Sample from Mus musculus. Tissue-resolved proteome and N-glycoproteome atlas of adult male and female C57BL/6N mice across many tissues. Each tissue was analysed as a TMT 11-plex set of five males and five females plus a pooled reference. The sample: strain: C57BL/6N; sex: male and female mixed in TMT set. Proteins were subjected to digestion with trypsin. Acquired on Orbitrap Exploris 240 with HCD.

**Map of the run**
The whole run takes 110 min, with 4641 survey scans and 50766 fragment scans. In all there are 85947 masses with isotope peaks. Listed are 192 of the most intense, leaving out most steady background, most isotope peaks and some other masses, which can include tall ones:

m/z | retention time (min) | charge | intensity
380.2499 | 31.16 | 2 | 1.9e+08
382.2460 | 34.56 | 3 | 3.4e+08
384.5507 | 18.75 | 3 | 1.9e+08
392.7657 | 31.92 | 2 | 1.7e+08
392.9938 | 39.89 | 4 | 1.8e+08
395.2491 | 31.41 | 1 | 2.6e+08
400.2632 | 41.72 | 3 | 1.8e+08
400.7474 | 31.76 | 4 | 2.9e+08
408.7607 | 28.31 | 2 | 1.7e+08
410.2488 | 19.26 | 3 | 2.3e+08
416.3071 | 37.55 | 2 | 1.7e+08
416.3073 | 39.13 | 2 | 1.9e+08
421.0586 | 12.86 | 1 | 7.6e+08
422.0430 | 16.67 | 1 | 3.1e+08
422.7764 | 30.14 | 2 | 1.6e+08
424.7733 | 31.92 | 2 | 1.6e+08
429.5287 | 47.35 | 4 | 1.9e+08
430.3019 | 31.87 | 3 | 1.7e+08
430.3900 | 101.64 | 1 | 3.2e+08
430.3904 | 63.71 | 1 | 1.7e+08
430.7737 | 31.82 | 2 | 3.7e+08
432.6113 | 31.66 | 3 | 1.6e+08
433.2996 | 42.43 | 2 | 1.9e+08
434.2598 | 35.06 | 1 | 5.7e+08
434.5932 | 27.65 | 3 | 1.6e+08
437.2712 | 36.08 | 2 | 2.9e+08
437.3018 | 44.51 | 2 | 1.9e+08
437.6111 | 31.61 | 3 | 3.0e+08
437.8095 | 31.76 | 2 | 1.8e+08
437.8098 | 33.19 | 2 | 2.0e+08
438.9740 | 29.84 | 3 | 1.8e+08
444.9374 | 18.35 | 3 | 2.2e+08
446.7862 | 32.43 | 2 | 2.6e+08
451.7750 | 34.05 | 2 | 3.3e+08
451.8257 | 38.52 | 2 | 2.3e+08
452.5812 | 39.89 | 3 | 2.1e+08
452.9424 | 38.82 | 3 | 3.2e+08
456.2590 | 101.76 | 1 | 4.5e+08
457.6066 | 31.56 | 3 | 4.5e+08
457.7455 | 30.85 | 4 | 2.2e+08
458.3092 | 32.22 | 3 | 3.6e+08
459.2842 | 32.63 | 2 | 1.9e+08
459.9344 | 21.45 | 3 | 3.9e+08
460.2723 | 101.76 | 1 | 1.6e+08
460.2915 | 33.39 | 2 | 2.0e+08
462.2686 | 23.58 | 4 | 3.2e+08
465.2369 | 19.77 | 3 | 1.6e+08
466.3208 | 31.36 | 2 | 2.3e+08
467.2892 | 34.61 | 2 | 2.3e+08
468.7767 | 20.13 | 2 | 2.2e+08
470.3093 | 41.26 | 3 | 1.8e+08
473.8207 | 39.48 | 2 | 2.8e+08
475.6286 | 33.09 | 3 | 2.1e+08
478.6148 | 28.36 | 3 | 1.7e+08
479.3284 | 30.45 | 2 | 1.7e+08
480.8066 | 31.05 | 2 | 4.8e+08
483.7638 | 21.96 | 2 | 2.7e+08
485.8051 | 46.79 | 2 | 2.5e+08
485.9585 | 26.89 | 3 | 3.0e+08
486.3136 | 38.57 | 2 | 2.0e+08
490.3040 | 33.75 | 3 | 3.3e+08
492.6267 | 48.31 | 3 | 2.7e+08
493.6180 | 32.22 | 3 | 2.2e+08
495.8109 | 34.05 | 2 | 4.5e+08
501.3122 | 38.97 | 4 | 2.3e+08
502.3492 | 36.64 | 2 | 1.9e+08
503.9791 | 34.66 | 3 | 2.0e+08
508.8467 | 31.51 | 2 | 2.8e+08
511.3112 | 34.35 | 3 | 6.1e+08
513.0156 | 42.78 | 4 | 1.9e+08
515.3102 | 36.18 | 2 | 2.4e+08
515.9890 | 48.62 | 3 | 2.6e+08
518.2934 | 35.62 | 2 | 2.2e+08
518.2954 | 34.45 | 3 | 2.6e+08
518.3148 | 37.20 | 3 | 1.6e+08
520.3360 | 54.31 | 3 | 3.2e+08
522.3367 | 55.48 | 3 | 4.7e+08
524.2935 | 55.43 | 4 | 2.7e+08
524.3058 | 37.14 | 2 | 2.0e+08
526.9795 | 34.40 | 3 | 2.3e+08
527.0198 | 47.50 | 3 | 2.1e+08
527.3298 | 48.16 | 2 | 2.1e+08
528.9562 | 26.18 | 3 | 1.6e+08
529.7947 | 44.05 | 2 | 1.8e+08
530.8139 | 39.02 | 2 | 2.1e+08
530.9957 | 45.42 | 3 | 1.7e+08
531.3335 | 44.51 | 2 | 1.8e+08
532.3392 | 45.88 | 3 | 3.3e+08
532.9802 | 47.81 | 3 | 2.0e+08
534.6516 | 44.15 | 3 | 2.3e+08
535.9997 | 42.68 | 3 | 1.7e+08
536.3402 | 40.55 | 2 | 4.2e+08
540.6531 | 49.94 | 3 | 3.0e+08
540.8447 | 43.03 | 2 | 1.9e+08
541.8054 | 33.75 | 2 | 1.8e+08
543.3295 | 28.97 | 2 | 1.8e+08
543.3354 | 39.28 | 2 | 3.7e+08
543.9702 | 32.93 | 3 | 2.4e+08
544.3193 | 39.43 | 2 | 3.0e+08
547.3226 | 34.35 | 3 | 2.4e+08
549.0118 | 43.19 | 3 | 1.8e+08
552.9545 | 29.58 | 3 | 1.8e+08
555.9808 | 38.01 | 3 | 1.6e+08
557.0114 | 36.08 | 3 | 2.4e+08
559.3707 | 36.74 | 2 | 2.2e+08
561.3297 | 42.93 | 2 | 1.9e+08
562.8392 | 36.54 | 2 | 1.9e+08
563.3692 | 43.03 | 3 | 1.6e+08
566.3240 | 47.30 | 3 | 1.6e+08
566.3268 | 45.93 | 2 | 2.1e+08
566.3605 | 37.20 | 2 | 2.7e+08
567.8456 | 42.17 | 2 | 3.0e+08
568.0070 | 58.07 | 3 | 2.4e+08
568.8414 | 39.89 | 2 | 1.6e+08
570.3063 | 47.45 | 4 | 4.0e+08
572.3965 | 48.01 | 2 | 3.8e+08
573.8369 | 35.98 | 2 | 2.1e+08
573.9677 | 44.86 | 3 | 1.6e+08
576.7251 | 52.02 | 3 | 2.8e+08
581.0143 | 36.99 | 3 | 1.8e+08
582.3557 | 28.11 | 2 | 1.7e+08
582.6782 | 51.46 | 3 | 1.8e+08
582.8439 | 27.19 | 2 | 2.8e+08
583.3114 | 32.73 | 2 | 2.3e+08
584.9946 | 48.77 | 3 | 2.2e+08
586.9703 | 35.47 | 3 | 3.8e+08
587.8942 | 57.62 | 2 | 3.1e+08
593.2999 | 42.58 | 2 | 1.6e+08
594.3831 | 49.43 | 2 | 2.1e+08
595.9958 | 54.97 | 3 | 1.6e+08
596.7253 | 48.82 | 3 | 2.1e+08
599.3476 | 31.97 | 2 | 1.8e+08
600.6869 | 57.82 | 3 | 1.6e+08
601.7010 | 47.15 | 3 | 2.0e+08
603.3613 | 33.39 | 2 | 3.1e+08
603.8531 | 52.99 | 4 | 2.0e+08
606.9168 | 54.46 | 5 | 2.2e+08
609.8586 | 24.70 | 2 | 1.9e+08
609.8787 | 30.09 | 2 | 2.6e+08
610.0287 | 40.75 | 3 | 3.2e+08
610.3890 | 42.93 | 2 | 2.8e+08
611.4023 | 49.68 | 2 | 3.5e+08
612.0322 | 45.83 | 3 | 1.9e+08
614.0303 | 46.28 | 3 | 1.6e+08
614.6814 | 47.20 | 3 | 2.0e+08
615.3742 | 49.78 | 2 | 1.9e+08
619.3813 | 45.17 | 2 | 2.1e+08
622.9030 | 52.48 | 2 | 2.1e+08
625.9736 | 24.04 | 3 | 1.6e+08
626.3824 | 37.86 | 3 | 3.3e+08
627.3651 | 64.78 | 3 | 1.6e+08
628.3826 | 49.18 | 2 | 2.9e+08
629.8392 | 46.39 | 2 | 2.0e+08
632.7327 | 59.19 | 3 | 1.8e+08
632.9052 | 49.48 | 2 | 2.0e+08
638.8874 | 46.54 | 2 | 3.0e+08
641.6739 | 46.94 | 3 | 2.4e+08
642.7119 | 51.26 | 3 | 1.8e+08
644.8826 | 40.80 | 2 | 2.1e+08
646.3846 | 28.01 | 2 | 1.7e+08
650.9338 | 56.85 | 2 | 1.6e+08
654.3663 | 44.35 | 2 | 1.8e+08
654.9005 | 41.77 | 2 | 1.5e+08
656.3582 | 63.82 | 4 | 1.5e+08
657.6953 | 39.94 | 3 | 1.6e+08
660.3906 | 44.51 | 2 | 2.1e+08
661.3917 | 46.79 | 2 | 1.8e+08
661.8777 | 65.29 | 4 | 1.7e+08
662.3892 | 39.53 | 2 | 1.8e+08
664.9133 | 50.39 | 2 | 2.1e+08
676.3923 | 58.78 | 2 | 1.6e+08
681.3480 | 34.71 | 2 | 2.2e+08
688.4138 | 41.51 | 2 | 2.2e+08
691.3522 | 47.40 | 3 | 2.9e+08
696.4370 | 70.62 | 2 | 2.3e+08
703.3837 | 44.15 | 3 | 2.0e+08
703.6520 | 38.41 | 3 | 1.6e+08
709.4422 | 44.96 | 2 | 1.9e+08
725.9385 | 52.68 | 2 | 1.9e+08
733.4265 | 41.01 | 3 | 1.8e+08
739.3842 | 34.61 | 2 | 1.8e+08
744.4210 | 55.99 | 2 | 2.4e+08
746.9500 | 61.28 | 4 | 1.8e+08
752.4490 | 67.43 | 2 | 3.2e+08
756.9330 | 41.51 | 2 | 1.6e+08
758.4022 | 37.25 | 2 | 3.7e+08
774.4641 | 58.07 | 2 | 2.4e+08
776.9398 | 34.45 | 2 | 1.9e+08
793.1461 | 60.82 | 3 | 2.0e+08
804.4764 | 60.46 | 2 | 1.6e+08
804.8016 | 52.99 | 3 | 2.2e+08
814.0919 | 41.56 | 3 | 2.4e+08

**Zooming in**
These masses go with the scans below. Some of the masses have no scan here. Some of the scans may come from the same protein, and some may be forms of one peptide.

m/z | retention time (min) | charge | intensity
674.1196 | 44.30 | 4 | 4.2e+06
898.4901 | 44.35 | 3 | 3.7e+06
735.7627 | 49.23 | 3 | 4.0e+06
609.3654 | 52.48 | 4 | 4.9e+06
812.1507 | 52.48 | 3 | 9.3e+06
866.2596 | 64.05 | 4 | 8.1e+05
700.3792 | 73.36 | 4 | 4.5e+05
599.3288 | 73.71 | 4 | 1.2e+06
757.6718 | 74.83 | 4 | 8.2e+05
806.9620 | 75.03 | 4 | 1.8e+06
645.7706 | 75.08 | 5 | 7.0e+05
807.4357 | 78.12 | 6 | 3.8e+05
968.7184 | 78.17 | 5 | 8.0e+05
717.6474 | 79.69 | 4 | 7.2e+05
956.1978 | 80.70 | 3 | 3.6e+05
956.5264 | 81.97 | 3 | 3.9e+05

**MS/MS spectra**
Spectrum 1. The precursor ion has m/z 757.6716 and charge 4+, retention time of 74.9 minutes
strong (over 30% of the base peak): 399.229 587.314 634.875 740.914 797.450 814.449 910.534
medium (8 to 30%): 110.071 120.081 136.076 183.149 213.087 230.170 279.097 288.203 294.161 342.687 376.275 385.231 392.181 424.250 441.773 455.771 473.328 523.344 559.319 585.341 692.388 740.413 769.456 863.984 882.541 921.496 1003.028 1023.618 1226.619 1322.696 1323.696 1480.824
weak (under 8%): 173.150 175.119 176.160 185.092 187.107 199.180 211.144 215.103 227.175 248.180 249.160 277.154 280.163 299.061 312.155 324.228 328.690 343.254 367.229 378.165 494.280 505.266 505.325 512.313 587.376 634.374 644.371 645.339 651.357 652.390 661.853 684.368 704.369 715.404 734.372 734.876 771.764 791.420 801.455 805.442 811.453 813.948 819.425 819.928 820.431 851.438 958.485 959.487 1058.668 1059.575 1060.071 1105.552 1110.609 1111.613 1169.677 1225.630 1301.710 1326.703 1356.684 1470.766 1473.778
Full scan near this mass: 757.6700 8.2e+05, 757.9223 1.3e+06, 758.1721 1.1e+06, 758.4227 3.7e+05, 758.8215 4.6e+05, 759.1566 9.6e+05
Likeliest peptide: (tmt)-HGYPLILYDVFPDVC(cam)K(tmt)EFK(tmt), probability 0.99
Peak annotations: 740.91 y8++ | 587.31 b3 | 797.45 b5 | 399.23 b5++ | 814.45 y9++ | 910.53 b6 | 634.88 y6++ | 120.08 immonium F | 230.17 cleaved tag | 455.77 b6++ | 136.08 immonium Y | 342.69 b4++ | 376.28 y1 | 921.50 y11++ | 1003.03 y12++ | 692.39 y7++ | 863.98 y10++ | 523.34 y2 | 392.18 internal-LYD | 294.16 b3++ | 585.34 y5++ | 110.07 immonium H | 1480.82 y8 | 1023.62 b7 | 279.10 internal-YD | 559.32 a3 | 424.25 b2 | 183.15 internal-PL-CO | 769.46 a5 | 882.54 a6 | 213.09 internal-PD | 512.31 b7++ | 211.14 internal-PL | 1326.70 b18++ | 652.39 y3 | 505.33 y4++ | 1301.71 b9 | 378.17 internal-YDV | 367.23 b1 | 1169.68 y5 | 651.36 b9++ | 1060.07 y13++ isotope | 249.16 internal-LY-CO | 199.18 internal-LI-CO | 634.37 y3-H2O | 959.49 internal-PDVC(cam)K(tmt)E isotope | 227.18 internal-LI | 187.11 internal-DV-CO | 958.49 internal-PDVC(cam)K(tmt)E | 684.37 b4 | 715.40 internal-PLILYD | 494.28 y8+++ | 813.95 b12-H2O++ | 505.27 internal-ILYD | 215.10 internal-DV | 277.15 internal-LY | 805.44 y9-H2O++ | 1059.58 y13++ | 324.23 internal-PLI | 312.16 internal-PDV | 185.09 internal-PD-CO

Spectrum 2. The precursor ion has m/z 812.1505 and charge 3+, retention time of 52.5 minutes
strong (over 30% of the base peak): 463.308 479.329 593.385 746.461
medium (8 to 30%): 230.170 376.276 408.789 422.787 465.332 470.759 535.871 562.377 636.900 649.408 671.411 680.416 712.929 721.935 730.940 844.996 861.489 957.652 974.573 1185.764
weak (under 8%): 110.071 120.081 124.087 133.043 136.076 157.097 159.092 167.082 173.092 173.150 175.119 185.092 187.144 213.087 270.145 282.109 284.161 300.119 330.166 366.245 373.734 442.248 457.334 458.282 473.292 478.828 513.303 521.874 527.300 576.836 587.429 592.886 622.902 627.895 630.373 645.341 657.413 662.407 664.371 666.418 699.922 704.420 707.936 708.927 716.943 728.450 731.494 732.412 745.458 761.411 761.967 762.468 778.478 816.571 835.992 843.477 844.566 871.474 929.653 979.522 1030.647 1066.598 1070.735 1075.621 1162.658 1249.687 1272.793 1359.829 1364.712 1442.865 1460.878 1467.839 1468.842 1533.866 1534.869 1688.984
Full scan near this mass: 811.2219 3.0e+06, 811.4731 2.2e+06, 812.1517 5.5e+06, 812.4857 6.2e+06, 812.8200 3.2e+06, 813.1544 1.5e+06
Likeliest peptide: (tmt)-K(tmt)GSLLIDSSTIDPSVSK(tmt), probability 0.99
Peak annotations: 746.46 y5 | 593.39 b7++ | 463.31 y2 | 479.33 b5++ | 861.49 y6 | 721.94 b10-H2O++ | 230.17 cleaved tag | 636.90 b8++ | 376.28 y1 | 649.41 y4 | 535.87 b6++ | 422.79 b4++ | 671.41 b9-H2O++ | 845.00 b12++ | 680.42 b9++ | 562.38 y3 | 957.65 b5 | 1185.76 b7 | 730.94 b10++ | 974.57 y7 | 844.57 b4 | 373.73 y5++ | 185.09 internal-PS | 366.25 b3++ | 627.90 b8-H2O++ | 1070.74 b6 | 587.43 b1 | 1688.98 b12 | 728.45 y5-H2O | 816.57 a4 | 1075.62 y8 | 1249.69 y10 | 1442.87 b10-H2O | 282.11 internal-DPS-H2O | 1460.88 b10 | 1359.83 b9 | 1364.71 y11 | 167.08 internal-PS-H2O | 300.12 internal-DPS | 835.99 b12-H2O++ | 1162.66 y9 | 157.10 internal-PS-CO | 929.65 a5 | 1272.79 b8 | 778.48 b11-H2O++ | 843.48 y6-H2O | 284.16 internal-PSV | 213.09 internal-DP | 330.17 internal-TID

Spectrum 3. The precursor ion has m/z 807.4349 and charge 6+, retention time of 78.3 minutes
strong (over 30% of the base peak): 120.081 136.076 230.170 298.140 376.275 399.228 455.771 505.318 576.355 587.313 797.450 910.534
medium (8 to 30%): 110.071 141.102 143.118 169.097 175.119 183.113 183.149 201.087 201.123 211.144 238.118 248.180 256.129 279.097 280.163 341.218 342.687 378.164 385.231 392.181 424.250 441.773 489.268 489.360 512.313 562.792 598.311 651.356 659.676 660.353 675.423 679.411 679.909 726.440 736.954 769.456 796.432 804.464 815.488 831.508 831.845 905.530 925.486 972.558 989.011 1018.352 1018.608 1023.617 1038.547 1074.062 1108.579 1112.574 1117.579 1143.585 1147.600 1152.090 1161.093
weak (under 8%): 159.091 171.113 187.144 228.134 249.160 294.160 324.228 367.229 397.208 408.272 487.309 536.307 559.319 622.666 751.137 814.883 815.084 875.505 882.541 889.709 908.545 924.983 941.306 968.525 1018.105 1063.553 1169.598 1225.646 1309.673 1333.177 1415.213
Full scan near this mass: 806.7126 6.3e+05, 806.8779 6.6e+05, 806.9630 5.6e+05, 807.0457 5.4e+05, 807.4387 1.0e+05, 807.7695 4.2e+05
Compared with scan 1, this peptide measures about 1811.91 Da heavier. The peaks in common include that scan's b5, b5++, b6, b6++, b7, b7++, b9++ and y1.
Likeliest peptide: (tmt)-HGYPLILYDVFPDVC(cam)K(tmt)EFK(tmt)EAGEQVASSPAEVAEK(tmt), probability 0.90
Peak annotations: 576.36 y3 | 505.32 y2 | 587.31 b3 | 797.45 b5 | 376.28 y1 | 399.23 b5++ | 230.17 cleaved tag | 455.77 b6++ | 136.08 immonium Y | 120.08 immonium F | 910.53 b6 | 298.14 internal-PAE | 651.36 b9++ | 675.42 y4 | 110.07 immonium H | 342.69 b4++ | 169.10 internal-PA | 972.56 y7 | 141.10 internal-PA-CO | 183.15 internal-PL-CO | 512.31 b7++ | 804.46 y5 | 211.14 internal-PL | 392.18 internal-LYD | 256.13 internal-SPA | 378.16 internal-YDV | 201.09 internal-EA | 279.10 internal-YD | 424.25 b2 | 769.46 a5 | 143.12 internal-VA-CO | 1023.62 b7 | 238.12 internal-SPA-H2O | 367.23 b1 | 171.11 internal-VA | 294.16 b3++ | 875.51 y6 | 397.21 internal-PAEV | 882.54 a6 | 228.13 internal-QV | 324.23 internal-PLI | 487.31 y2-H2O | 559.32 a3

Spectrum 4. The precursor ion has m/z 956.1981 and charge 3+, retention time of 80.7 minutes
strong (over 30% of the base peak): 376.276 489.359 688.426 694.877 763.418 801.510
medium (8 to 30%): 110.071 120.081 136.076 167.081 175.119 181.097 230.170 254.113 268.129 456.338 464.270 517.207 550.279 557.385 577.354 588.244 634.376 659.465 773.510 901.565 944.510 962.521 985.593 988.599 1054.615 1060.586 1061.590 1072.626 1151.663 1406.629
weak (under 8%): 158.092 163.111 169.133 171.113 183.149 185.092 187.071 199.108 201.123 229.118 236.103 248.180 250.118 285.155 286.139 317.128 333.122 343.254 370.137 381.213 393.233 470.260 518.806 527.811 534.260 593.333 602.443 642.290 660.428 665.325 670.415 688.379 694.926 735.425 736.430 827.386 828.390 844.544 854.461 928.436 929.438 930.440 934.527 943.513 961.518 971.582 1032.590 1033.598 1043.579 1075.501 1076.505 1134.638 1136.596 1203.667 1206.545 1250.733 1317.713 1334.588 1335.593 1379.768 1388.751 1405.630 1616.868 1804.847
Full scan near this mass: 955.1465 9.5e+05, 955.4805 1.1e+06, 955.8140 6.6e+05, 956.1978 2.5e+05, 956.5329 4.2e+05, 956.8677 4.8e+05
Likeliest peptide: (tmt)-IITMLPSSMNAVEVYSGANGILK(tmt), probability 0.99
Peak annotations: 801.51 b5 | 489.36 y2 | 688.43 b4 | 376.28 y1 | 230.17 cleaved tag | 988.60 y8 | 901.57 y7 | 659.47 y4 | 773.51 y5 | 1151.66 y9 | 588.24 internal-PSSMNA | 517.21 internal-PSSMN | 557.39 b3 | 136.08 immonium Y | 1072.63 b8 | 985.59 b7 | 167.08 internal-PS-H2O | 1054.62 b8-H2O | 456.34 b2 | 229.12 internal-VE | 602.44 y3 | 1379.77 y11 | 171.11 internal-AV | 1250.73 y10 | 343.25 b1 | 1317.71 b10 | 1388.75 b11 | 201.12 internal-VE-CO | 844.54 y6 | 185.09 internal-PS | 1134.64 y9-NH3 | 670.42 b4-H2O | 1203.67 b9 | 1616.87 b13 | 285.16 internal-NAV | 660.43 a4 | 317.13 internal-MNA | 333.12 internal-SMN
Another precursor seems to contribute: (tmt)-YAIGEPTVPSTLAEEFTYNPFMR, 3+, precursor 954.81. Ions: 175.12 y1 | 464.27 b2 | 550.28 y4 | 577.35 b3 | 634.38 b4 | 763.42 b5 | 827.39 y6 | 928.44 y7 | 961.52 b7 | 1060.59 b8 | 1075.50 y8

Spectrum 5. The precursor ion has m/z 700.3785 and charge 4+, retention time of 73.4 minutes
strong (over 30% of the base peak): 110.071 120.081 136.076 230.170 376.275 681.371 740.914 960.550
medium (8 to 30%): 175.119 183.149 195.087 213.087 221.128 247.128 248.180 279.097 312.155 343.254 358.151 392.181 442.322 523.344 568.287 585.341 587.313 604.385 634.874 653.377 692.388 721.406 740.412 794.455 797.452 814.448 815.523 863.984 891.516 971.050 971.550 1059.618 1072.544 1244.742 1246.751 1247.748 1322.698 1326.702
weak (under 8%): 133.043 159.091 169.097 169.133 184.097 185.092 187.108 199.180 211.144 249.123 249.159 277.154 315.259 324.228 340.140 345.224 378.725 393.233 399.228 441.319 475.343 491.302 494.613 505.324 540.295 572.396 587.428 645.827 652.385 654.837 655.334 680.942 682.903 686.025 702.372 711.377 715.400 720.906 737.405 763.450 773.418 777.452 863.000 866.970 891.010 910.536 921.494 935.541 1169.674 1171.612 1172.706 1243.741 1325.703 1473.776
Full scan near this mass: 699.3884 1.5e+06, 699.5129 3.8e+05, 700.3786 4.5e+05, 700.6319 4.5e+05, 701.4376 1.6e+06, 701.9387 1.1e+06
Relative to scan 1, this peptide measures about 229.17 Da lighter. Shared peaks include that scan's y5, y5++, y6++, y7++, y8++, y9++, y10++ and y11++. Shifted by that mass: scan 1's b3 to 358.15, b5 to 568.29, b6 to 681.37, b7 to 794.46, b9 to 1072.54.
Likeliest peptide: HGYPLILYDVFPDVC(cam)K(tmt)EFK(tmt), probability 0.99
Peak annotations: 740.91 y8++ | 120.08 immonium F | 230.17 cleaved tag | 681.37 b6 | 136.08 immonium Y | 110.07 immonium H | 376.28 y1 | 634.87 y6++ | 794.46 b7 | 1072.54 b9 | 814.45 y9++ | 358.15 b3 | 568.29 b5 | 692.39 y7++ | 585.34 y5++ | 392.18 internal-LYD | 213.09 internal-PD | 279.10 internal-YD | 523.34 y2 | 653.38 a6 | 1322.70 y18-NH3++ | 183.15 internal-PL-CO | 312.16 internal-PDV | 195.09 b2 | 863.98 y10++ | 340.14 b3-H2O | 652.39 y3 | 505.32 y4++ | 211.14 internal-PL | 249.16 internal-LY-CO | 133.04 immonium C(cam) | 277.15 internal-LY | 921.49 y11++ | 185.09 internal-PD-CO | 324.23 internal-PLI | 715.40 internal-PLILYD | 1169.67 y5 | 1171.61 b10 | 540.30 a5

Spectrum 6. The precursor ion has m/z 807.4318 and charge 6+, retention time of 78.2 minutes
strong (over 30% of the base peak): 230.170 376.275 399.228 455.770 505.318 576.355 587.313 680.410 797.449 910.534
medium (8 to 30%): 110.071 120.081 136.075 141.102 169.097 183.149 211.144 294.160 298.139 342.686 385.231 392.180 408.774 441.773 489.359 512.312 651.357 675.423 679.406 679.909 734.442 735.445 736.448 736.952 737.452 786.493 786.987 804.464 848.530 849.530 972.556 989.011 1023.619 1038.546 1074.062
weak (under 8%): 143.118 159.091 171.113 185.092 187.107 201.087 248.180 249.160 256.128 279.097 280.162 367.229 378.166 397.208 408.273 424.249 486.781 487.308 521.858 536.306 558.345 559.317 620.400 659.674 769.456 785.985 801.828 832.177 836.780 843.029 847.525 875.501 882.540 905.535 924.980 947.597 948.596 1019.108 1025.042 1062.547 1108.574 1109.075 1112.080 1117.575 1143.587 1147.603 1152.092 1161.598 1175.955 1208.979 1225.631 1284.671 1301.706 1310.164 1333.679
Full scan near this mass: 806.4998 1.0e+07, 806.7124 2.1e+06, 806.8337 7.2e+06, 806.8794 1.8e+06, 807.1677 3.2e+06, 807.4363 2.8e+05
The same precursor as scan 3 and at about the same time. The peaks in common include that scan's b9++, y1, y2, y3, y4, y5, y6 and y7.
Likeliest peptide: (tmt)-HGYPLILYDVFPDVC(cam)K(tmt)EFK(tmt)EAGEQVASSPAEVAEK(tmt), probability 0.90
Peak annotations: 576.36 y3 | 505.32 y2 | 587.31 b3 | 797.45 b5 | 376.28 y1 | 399.23 b5++ | 455.77 b6++ | 910.53 b6 | 230.17 cleaved tag | 120.08 immonium F | 675.42 y4 | 298.14 internal-PAE | 651.36 b9++ | 169.10 internal-PA | 136.08 immonium Y | 342.69 b4++ | 110.07 immonium H | 972.56 y7 | 141.10 internal-PA-CO | 1023.62 b7 | 804.46 y5 | 294.16 b3++ | 512.31 b7++ | 183.15 internal-PL-CO | 211.14 internal-PL | 392.18 internal-LYD | 769.46 a5 | 279.10 internal-YD | 559.32 a3 | 875.50 y6 | 487.31 y2-H2O | 201.09 internal-EA | 256.13 internal-SPA | 424.25 b2 | 486.78 y7++ | 367.23 b1 | 378.17 internal-YDV | 185.09 internal-SP | 397.21 internal-PAEV | 1301.71 b9 | 882.54 a6 | 171.11 internal-VA | 558.35 y3-H2O | 143.12 internal-VA-CO

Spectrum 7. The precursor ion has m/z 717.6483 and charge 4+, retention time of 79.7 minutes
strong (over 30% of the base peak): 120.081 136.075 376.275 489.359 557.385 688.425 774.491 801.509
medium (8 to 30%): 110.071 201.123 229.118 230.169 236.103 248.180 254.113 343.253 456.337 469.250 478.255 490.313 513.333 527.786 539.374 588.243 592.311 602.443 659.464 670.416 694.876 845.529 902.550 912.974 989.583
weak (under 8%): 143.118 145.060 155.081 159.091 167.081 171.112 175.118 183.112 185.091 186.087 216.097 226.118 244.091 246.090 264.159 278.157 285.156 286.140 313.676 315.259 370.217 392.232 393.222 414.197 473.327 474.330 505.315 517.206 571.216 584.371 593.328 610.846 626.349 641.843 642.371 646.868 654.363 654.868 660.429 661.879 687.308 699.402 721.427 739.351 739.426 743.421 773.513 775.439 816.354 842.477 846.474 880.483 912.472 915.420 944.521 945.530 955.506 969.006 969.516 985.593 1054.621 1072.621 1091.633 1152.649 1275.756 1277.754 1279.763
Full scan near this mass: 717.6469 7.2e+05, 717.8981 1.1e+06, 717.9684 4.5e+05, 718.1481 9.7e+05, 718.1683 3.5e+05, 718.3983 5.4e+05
Compared with scan 4, this peptide measures about 0.99 Da heavier. Shared peaks include scan 4's b4, b5, b7, b8, y1, y2, y3 and y4. Shifted by that mass: that scan's y5 to 774.49, y6 to 845.53, y7 to 902.55, y8 to 989.58, y9 to 1152.65.
Likeliest peptide: (tmt)-IITMLPSSMNAVEVYSGAN(deam)GILK(tmt), probability 0.99
Peak annotations: 489.36 y2 | 801.51 b5 | 688.43 b4 | 376.28 y1 | 557.39 b3 | 774.49 y5 | 136.08 immonium Y | 230.17 cleaved tag | 659.46 y4 | 602.44 y3 | 989.58 y8 | 902.55 y7 | 229.12 internal-VE | 343.25 b1 | 588.24 internal-PSSMNA | 670.42 b4-H2O | 456.34 b2 | 845.53 y6 | 201.12 internal-VE-CO | 539.37 b3-H2O | 517.21 internal-PSSMN | 773.51 a5 | 660.43 a4 | 1054.62 b8-H2O | 143.12 internal-AV-CO | 145.06 internal-SG | 286.14 internal-N(deam)GI | 1152.65 y9 | 985.59 b7 | 285.16 internal-NAV | 315.26 a1 | 186.09 internal-NA | 171.11 internal-AV | 1072.62 b8 | 216.10 internal-SGA | 414.20 internal-NAVE | 246.09 internal-MN | 185.09 internal-PS | 167.08 internal-PS-H2O | 244.09 internal-GAN(deam)

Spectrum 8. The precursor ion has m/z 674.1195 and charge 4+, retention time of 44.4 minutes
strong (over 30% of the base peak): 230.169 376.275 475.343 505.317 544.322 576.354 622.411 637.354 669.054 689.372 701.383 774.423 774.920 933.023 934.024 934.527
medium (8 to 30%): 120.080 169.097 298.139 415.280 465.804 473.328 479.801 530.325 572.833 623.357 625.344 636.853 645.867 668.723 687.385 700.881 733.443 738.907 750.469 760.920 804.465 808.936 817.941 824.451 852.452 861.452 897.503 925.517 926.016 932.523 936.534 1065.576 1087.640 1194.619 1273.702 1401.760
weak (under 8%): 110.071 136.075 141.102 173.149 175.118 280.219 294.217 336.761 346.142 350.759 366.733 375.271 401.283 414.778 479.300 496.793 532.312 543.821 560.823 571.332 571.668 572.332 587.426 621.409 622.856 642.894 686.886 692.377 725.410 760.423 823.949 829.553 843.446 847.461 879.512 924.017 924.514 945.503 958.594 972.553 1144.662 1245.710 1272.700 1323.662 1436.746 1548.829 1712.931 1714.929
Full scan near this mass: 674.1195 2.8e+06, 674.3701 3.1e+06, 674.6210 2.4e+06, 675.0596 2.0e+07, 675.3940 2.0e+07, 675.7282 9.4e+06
Compared with scan 6, the neutral mass is about 2146.10 Da lighter. The peaks in common include that scan's y1, y2, y3, y5 and y7.
Likeliest peptide: (tmt)-EFK(tmt)EAGEQVASSPAEVAEK(tmt), probability 0.99
Peak annotations: 376.28 y1 | 689.37 b8++ | 774.92 b10++ isotope | 576.35 y3 | 230.17 cleaved tag | 774.42 b10++ | 505.32 y2 | 738.91 b9++ | 852.45 b12-H2O++ | 625.34 b7++ | 808.94 b11-H2O++ | 298.14 internal-PAE | 120.08 immonium F | 817.94 b11++ | 861.45 b12++ | 804.47 y5 | 560.82 b6++ | 972.55 y7 | 532.31 b5++ | 496.79 b4++ | 945.50 b14++
Another precursor seems to contribute: (tmt)-K(tmt)LEEEGEQFVK(tmt), 3+, precursor 675.06. Ions: 475.34 y2 | 622.41 y3 | 750.47 y4 | 829.55 b3 | 879.51 y5 | 936.53 y6 | 958.59 b4 | 1065.58 y7 | 1087.64 b5 | 1144.66 b6 | 1194.62 y8 | 1273.70 b7 | 1323.66 y9 | 1401.76 b8 | 1436.75 y10 | 1548.83 b9

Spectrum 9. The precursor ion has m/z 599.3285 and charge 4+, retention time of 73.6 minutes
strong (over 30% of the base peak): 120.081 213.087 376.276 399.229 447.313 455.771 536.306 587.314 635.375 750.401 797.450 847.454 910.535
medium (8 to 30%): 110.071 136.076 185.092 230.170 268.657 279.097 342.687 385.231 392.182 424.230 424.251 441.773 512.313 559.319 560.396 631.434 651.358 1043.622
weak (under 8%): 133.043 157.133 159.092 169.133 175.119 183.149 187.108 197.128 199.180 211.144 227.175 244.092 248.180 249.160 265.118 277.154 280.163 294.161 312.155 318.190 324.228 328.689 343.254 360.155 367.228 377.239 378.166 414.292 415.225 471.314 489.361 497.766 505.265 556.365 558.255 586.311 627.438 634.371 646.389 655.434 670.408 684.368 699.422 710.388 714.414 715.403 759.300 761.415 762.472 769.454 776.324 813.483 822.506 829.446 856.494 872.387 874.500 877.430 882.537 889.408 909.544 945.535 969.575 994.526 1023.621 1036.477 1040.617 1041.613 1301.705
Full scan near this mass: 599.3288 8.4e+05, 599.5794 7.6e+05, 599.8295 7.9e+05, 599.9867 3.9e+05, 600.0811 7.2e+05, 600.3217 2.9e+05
Relative to scan 1, this peptide measures about 633.37 Da lighter. Shared peaks include scan 1's b5++, b6, b6++, b7, b7++, b9, b9++ and y1. Shifted by that mass, divided by the ion's charge: scan 1's y5 to 536.31 (y2 here), y5++ to 268.66 (y2++ here), y6++ to 318.19 (y3++ here), y8 to 847.45 (y5 here), y8++ to 424.23 (y5++ here).
Likeliest peptide: (tmt)-HGYPLILYDVFPDVC(cam)K(tmt), probability 0.99
Peak annotations: 120.08 immonium F | 536.31 y2 | 587.31 b3 | 797.45 b5 | 847.45 y5 | 399.23 b5++ | 376.28 y1 | 213.09 internal-PD | 910.54 b6 | 455.77 b6++ | 635.38 y3 | 750.40 y4 | 230.17 cleaved tag | 136.08 immonium Y | 424.23 y5++ | 342.69 b4++ | 392.18 internal-LYD | 279.10 internal-YD | 512.31 b7++ | 651.36 b9++ | 185.09 internal-PD-CO | 110.07 immonium H | 424.25 b2 | 559.32 a3 | 268.66 y2++ | 294.16 b3++ | 312.16 internal-PDV | 769.45 a5 | 367.23 b1 | 1023.62 b7 | 249.16 internal-LY-CO | 211.14 internal-PL | 378.17 internal-YDV | 1301.71 b9 | 360.16 internal-FPD | 715.40 internal-PLILYD | 882.54 a6 | 227.18 internal-LI | 199.18 internal-LI-CO | 183.15 internal-PL-CO | 324.23 internal-PLI | 318.19 y3++ | 277.15 internal-LY | 133.04 immonium C(cam) | 505.27 internal-ILYD | 994.53 y6 | 497.77 y6++ | 415.23 y5-H2O++ | 829.45 y5-H2O | 684.37 b4

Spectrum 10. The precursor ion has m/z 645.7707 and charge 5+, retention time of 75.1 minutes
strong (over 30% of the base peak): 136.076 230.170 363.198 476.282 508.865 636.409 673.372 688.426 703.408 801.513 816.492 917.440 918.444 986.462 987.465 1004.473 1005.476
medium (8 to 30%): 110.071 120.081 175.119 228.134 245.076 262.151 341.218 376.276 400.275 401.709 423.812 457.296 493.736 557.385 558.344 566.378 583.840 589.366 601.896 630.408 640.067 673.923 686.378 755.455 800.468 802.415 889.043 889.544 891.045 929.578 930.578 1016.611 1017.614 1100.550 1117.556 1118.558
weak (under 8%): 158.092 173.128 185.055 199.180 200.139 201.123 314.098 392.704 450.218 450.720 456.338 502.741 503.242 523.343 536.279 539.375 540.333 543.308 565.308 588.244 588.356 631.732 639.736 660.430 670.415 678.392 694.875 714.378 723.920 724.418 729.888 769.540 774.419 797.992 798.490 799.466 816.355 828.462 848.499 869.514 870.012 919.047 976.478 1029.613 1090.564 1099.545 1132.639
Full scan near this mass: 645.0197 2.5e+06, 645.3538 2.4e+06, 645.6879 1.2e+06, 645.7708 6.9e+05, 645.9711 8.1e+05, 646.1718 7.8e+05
Compared with scan 7, the neutral mass is about 357.25 Da heavier. Recurring here: that scan's b2, b3, b4, b5 and y1.
Likeliest peptide: (tmt)-IITMLPSSMNAVEVYSGAN(deam)GILK(tmt)K(tmt), probability 0.98
Peak annotations: 688.43 b4 | 508.87 y5++ | 230.17 cleaved tag | 136.08 immonium Y | 801.51 b5 | 673.92 y9++ | 566.38 y6++ | 557.39 b3 | 630.41 y8++ | 755.46 y10++ | 376.28 y1 | 423.81 y3++ | 601.90 y7++ | 870.01 y12++ isotope | 456.34 b2 | 670.42 b4-H2O | 539.38 b3-H2O | 919.05 y13++ | 869.51 y12++ | 660.43 a4

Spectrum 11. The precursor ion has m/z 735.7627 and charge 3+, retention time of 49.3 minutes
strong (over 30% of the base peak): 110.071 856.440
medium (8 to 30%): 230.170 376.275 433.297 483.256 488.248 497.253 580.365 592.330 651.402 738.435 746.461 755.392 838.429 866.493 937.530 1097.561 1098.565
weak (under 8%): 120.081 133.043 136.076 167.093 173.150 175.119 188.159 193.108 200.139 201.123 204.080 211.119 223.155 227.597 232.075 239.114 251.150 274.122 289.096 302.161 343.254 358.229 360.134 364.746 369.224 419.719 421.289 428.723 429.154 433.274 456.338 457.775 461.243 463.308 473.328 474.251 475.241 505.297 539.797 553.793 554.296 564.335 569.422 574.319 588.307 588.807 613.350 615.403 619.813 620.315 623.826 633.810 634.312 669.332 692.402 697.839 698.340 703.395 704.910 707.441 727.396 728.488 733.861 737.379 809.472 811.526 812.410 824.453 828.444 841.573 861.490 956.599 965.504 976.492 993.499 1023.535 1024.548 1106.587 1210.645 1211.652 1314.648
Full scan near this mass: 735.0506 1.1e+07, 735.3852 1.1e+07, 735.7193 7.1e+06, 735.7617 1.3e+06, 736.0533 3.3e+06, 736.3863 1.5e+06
Relative to scan 2, this peptide measures about 229.16 Da lighter. The peaks in common include scan 2's y1, y2, y5 and y6. Shifted by that mass, divided by the ion's charge: that scan's b4 to 615.40, b5 to 728.49, b5++ to 364.75, b6 to 841.57, b6++ to 421.29.
Likeliest peptide: K(tmt)GSLLIDSSTIDPSVSK(tmt), probability 0.80
Peak annotations: 230.17 cleaved tag | 376.28 y1 | 746.46 y5 | 728.49 b5 | 463.31 y2 | 223.16 y2-H2O++ | 615.40 b4 | 861.49 y6 | 841.57 b6 | 956.60 b7 | 421.29 b6++ | 364.75 b5++

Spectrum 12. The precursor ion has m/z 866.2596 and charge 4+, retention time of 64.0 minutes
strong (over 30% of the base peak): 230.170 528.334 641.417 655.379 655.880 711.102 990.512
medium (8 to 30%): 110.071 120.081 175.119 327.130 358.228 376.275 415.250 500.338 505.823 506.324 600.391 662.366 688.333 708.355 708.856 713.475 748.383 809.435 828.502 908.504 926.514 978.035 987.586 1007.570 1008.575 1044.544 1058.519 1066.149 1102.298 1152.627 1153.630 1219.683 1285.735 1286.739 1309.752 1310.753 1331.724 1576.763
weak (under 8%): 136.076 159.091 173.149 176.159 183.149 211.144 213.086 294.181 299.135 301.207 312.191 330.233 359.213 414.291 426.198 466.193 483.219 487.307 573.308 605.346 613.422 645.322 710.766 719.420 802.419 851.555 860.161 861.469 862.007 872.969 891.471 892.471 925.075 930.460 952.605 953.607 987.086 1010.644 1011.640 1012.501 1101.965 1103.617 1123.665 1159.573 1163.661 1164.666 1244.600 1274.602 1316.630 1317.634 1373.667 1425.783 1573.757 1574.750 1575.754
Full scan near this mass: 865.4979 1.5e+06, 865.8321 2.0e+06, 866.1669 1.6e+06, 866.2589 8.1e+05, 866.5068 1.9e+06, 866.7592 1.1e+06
Likeliest peptide: (tmt)-GSLLIDSSTIDPSVSK(tmt)ELAK(tmt)EVEK(tmt), probability 0.90
Peak annotations: 230.17 cleaved tag | 711.10 y13+++ | 376.28 y1 | 1331.72 b11 | 1066.15 y13++ | 600.39 b4 | 828.50 b6 | 713.48 b5 | 487.31 b3 | 294.18 y3-NH3++ | 1123.67 y14++ | 862.01 precursor-NH3++++ | 1103.62 b9

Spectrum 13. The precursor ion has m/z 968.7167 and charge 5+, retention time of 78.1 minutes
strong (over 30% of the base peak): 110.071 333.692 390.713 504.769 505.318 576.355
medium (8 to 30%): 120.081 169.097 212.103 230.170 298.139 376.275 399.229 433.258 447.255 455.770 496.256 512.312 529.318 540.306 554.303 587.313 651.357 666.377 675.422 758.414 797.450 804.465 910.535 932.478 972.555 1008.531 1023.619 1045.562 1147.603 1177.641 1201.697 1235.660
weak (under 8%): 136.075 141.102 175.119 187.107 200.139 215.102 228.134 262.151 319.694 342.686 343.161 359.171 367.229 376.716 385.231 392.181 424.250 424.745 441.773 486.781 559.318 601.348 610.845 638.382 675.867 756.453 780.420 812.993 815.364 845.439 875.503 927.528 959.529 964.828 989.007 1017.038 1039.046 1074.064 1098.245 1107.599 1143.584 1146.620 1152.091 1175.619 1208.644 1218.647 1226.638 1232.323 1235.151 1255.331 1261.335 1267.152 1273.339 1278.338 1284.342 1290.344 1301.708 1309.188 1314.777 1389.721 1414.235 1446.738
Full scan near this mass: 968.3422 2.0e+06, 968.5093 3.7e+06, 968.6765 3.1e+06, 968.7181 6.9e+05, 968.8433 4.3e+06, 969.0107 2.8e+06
Same neutral mass as scan 6, at another charge and at about the same time. Recurring here: scan 6's y1, y2, y3, y4, y5, y6, y7 and y7++.
Likeliest peptide: (tmt)-HGYPLILYDVFPDVC(cam)K(tmt)EFK(tmt)EAGEQVASSPAEVAEK(tmt), probability 0.99
Peak annotations: 110.07 immonium H | 576.36 y3 | 505.32 y2 | 587.31 b3 | 797.45 b5 | 399.23 b5++ | 455.77 b6++ | 376.28 y1 | 675.42 y4 | 651.36 b9++ | 910.54 b6 | 972.56 y7 | 230.17 cleaved tag | 298.14 internal-PAE | 120.08 immonium F | 804.47 y5 | 512.31 b7++ | 1023.62 b7 | 342.69 b4++ | 136.08 immonium Y | 1301.71 b9 | 875.50 y6 | 486.78 y7++ | 367.23 b1 | 1146.62 y9 | 392.18 internal-LYD | 1098.25 y24+++ | 1218.65 y27+++ | 424.25 b2 | 559.32 a3 | 343.16 internal-ASSP

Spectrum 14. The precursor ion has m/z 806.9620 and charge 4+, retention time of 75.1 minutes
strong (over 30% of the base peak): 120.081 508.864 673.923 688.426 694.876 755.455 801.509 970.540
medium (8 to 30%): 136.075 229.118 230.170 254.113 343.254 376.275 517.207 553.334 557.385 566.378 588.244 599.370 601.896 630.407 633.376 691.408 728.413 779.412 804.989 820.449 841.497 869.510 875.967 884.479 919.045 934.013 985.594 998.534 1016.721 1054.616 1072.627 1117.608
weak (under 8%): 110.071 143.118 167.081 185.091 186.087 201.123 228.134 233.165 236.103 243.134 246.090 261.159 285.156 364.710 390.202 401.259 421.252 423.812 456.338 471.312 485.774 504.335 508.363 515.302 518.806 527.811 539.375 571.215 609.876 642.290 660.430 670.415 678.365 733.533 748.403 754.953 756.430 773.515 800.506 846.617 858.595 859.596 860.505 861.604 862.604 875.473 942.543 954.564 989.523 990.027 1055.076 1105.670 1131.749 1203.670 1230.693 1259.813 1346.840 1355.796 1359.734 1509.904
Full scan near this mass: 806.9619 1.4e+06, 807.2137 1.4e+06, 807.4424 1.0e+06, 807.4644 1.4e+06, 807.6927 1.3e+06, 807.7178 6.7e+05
The same neutral mass as scan 10, in a different charge state and at about the same time. The peaks in common include scan 10's y5++, y6++, y7++, y8++, y9++, y10++, y12++ and y13++.
Likeliest peptide: (tmt)-IITMLPSSMNAVEVYSGAN(deam)GILK(tmt)K(tmt), probability 0.99
Peak annotations: 801.51 b5 | 508.86 y5++ | 688.43 b4 | 755.46 y10++ | 673.92 y9++ | 230.17 cleaved tag | 630.41 y8++ | 869.51 y12++ | 566.38 y6++ | 376.28 y1 | 804.99 y11++ | 557.39 b3 | 136.08 immonium Y | 588.24 internal-PSSMNA | 517.21 internal-PSSMN | 1054.62 b8-H2O | 919.05 y13++ | 343.25 b1 | 1016.72 y5 | 229.12 internal-VE | 601.90 y7++ | 985.59 b7 | 1072.63 b8 | 201.12 internal-VE-CO | 1131.75 y6 | 456.34 b2 | 670.42 b4-H2O | 860.51 y12-H2O++ | 846.62 y3 | 1346.84 y9 | 423.81 y3++ | 773.52 a5 | 186.09 internal-NA | 167.08 internal-PS-H2O | 733.53 y2 | 285.16 internal-NAV | 246.09 internal-MN | 1203.67 b9 | 660.43 a4 | 1259.81 y8 | 185.09 internal-PS | 1509.90 y10 | 539.38 b3-H2O | 954.56 y14++

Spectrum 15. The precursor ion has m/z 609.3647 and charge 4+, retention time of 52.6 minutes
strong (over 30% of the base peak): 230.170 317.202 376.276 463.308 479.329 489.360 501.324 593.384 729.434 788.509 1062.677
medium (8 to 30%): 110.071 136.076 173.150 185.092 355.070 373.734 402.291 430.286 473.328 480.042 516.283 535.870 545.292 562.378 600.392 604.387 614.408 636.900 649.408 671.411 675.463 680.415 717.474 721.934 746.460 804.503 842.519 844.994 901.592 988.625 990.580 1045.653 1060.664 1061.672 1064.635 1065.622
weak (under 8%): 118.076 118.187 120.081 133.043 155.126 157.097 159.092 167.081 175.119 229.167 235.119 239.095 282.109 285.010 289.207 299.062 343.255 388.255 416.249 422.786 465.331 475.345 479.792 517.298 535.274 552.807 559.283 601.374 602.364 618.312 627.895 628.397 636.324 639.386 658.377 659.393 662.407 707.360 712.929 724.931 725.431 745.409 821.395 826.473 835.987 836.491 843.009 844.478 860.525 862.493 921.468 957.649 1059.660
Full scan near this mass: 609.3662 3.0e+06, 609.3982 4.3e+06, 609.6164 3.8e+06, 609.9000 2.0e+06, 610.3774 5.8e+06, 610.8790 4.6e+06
Same neutral mass as scan 2, in a different charge state and at about the same time. Recurring here: scan 2's b9++, b12++, y1, y2, y3, y4, y5 and y5++.
Likeliest peptide: (tmt)-K(tmt)GSLLIDSSTIDPSVSK(tmt), probability 0.99
Peak annotations: 729.43 y5-NH3 | 230.17 cleaved tag | 376.28 y1 | 463.31 y2 | 593.38 b7++ | 479.33 b5++ | 562.38 y3 | 671.41 b9-H2O++ | 746.46 y5 | 721.93 b10-H2O++ | 649.41 y4 | 636.90 b8++ | 535.87 b6++ | 373.73 y5++ | 844.99 b12++ | 680.42 b9++ | 422.79 b4++ | 836.49 b12-H2O++ isotope | 835.99 b12-H2O++ | 628.40 b8-H2O++ isotope | 627.90 b8-H2O++ | 957.65 b5

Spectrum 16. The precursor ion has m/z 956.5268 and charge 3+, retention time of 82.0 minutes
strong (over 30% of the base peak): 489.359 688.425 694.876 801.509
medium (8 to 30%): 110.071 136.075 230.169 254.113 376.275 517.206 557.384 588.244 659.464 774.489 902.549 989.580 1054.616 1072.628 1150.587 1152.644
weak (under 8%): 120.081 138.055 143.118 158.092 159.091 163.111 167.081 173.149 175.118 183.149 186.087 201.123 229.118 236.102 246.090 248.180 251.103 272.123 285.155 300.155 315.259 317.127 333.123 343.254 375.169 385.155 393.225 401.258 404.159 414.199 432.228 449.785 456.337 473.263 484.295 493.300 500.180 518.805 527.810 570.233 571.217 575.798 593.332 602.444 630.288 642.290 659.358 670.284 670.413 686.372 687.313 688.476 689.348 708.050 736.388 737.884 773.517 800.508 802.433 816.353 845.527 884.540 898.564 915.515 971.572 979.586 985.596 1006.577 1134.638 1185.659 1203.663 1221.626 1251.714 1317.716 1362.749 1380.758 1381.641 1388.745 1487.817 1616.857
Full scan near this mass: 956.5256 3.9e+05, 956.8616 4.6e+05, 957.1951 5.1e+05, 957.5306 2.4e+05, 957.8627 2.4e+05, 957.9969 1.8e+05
Same neutral mass as scan 7, in a different charge state, but 2 min later. Recurring here: scan 7's y2, y3, y4, y5, y6, y7, y8 and y9.
Likeliest peptide: (tmt)-IITMLPSSMNAVEVYSGAN(deam)GILK(tmt), probability 0.99
Peak annotations: 801.51 b5 | 688.43 b4 | 489.36 y2 | 659.46 y4 | 376.28 y1 | 230.17 cleaved tag | 902.55 y7 | 989.58 y8 | 1152.64 y9 | 557.38 b3 | 774.49 y5 | 588.24 internal-PSSMNA | 517.21 internal-PSSMN | 136.08 immonium Y | 1054.62 b8-H2O | 1072.63 b8 | 254.11 internal-PSS-H2O | 985.60 b7 | 456.34 b2 | 343.25 b1 | 773.52 a5 | 1251.71 y10 | 229.12 internal-VE | 1388.75 b11 | 670.41 b4-H2O | 845.53 y6 | 1380.76 y11 | 602.44 y3 | 1317.72 b10 | 1203.66 b9 | 186.09 internal-NA | 201.12 internal-VE-CO | 315.26 a1 | 1134.64 y9-H2O | 1185.66 b9-H2O | 246.09 internal-MN | 333.12 internal-SMN | 971.57 y8-H2O | 1362.75 y11-H2O | 317.13 internal-MNA | 251.10 internal-YS | 158.09 internal-NA-CO | 1487.82 b12 | 272.12 internal-PSS | 300.16 internal-AVE | 404.16 internal-SMNA | 1616.86 b13 | 285.16 internal-NAV | 414.20 internal-NAVE | 898.56 b6

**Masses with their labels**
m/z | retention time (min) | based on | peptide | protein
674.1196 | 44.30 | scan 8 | (tmt)-EFK(tmt)EAGEQVASSPAEVAEK(tmt) | Hibadh
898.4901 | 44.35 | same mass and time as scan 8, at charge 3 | (tmt)-EFK(tmt)EAGEQVASSPAEVAEK(tmt) | Hibadh
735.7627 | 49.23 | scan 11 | K(tmt)GSLLIDSSTIDPSVSK(tmt) (uncertain) | Hibadh, if the peptide is right
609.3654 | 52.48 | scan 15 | (tmt)-K(tmt)GSLLIDSSTIDPSVSK(tmt) | Hibadh
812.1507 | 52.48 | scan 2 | (tmt)-K(tmt)GSLLIDSSTIDPSVSK(tmt) | Hibadh
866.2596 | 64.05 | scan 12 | (tmt)-GSLLIDSSTIDPSVSK(tmt)ELAK(tmt)EVEK(tmt) | Hibadh
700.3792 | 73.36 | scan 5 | HGYPLILYDVFPDVC(cam)K(tmt)EFK(tmt) | Hibadh
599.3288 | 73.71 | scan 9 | (tmt)-HGYPLILYDVFPDVC(cam)K(tmt) | Hibadh
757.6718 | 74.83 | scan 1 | (tmt)-HGYPLILYDVFPDVC(cam)K(tmt)EFK(tmt) | Hibadh
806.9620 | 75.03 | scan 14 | (tmt)-IITMLPSSMNAVEVYSGAN(deam)GILK(tmt)K(tmt) | Hibadh
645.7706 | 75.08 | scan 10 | (tmt)-IITMLPSSMNAVEVYSGAN(deam)GILK(tmt)K(tmt) | Hibadh
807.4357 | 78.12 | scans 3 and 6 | (tmt)-HGYPLILYDVFPDVC(cam)K(tmt)EFK(tmt)EAGEQVASSPAEVAEK(tmt) | Hibadh
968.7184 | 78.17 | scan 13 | (tmt)-HGYPLILYDVFPDVC(cam)K(tmt)EFK(tmt)EAGEQVASSPAEVAEK(tmt) | Hibadh
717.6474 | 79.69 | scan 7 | (tmt)-IITMLPSSMNAVEVYSGAN(deam)GILK(tmt) | Hibadh
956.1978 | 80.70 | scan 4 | (tmt)-IITMLPSSMNAVEVYSGANGILK(tmt) | Hibadh
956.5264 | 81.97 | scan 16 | (tmt)-IITMLPSSMNAVEVYSGAN(deam)GILK(tmt) | Hibadh

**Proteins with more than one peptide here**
- Scans 1, 2, 3, 4, 5, 6, 7, 8, 9, 10, 12, 13, 14, 15 and 16: 8 peptides of 3-hydroxyisobutyrate dehydrogenase, mitochondrial (Hibadh, Q99L13). These scans cover residues 60-94, 98-121 and 124-148 of its 335 residues. Scan 11 may belong here too.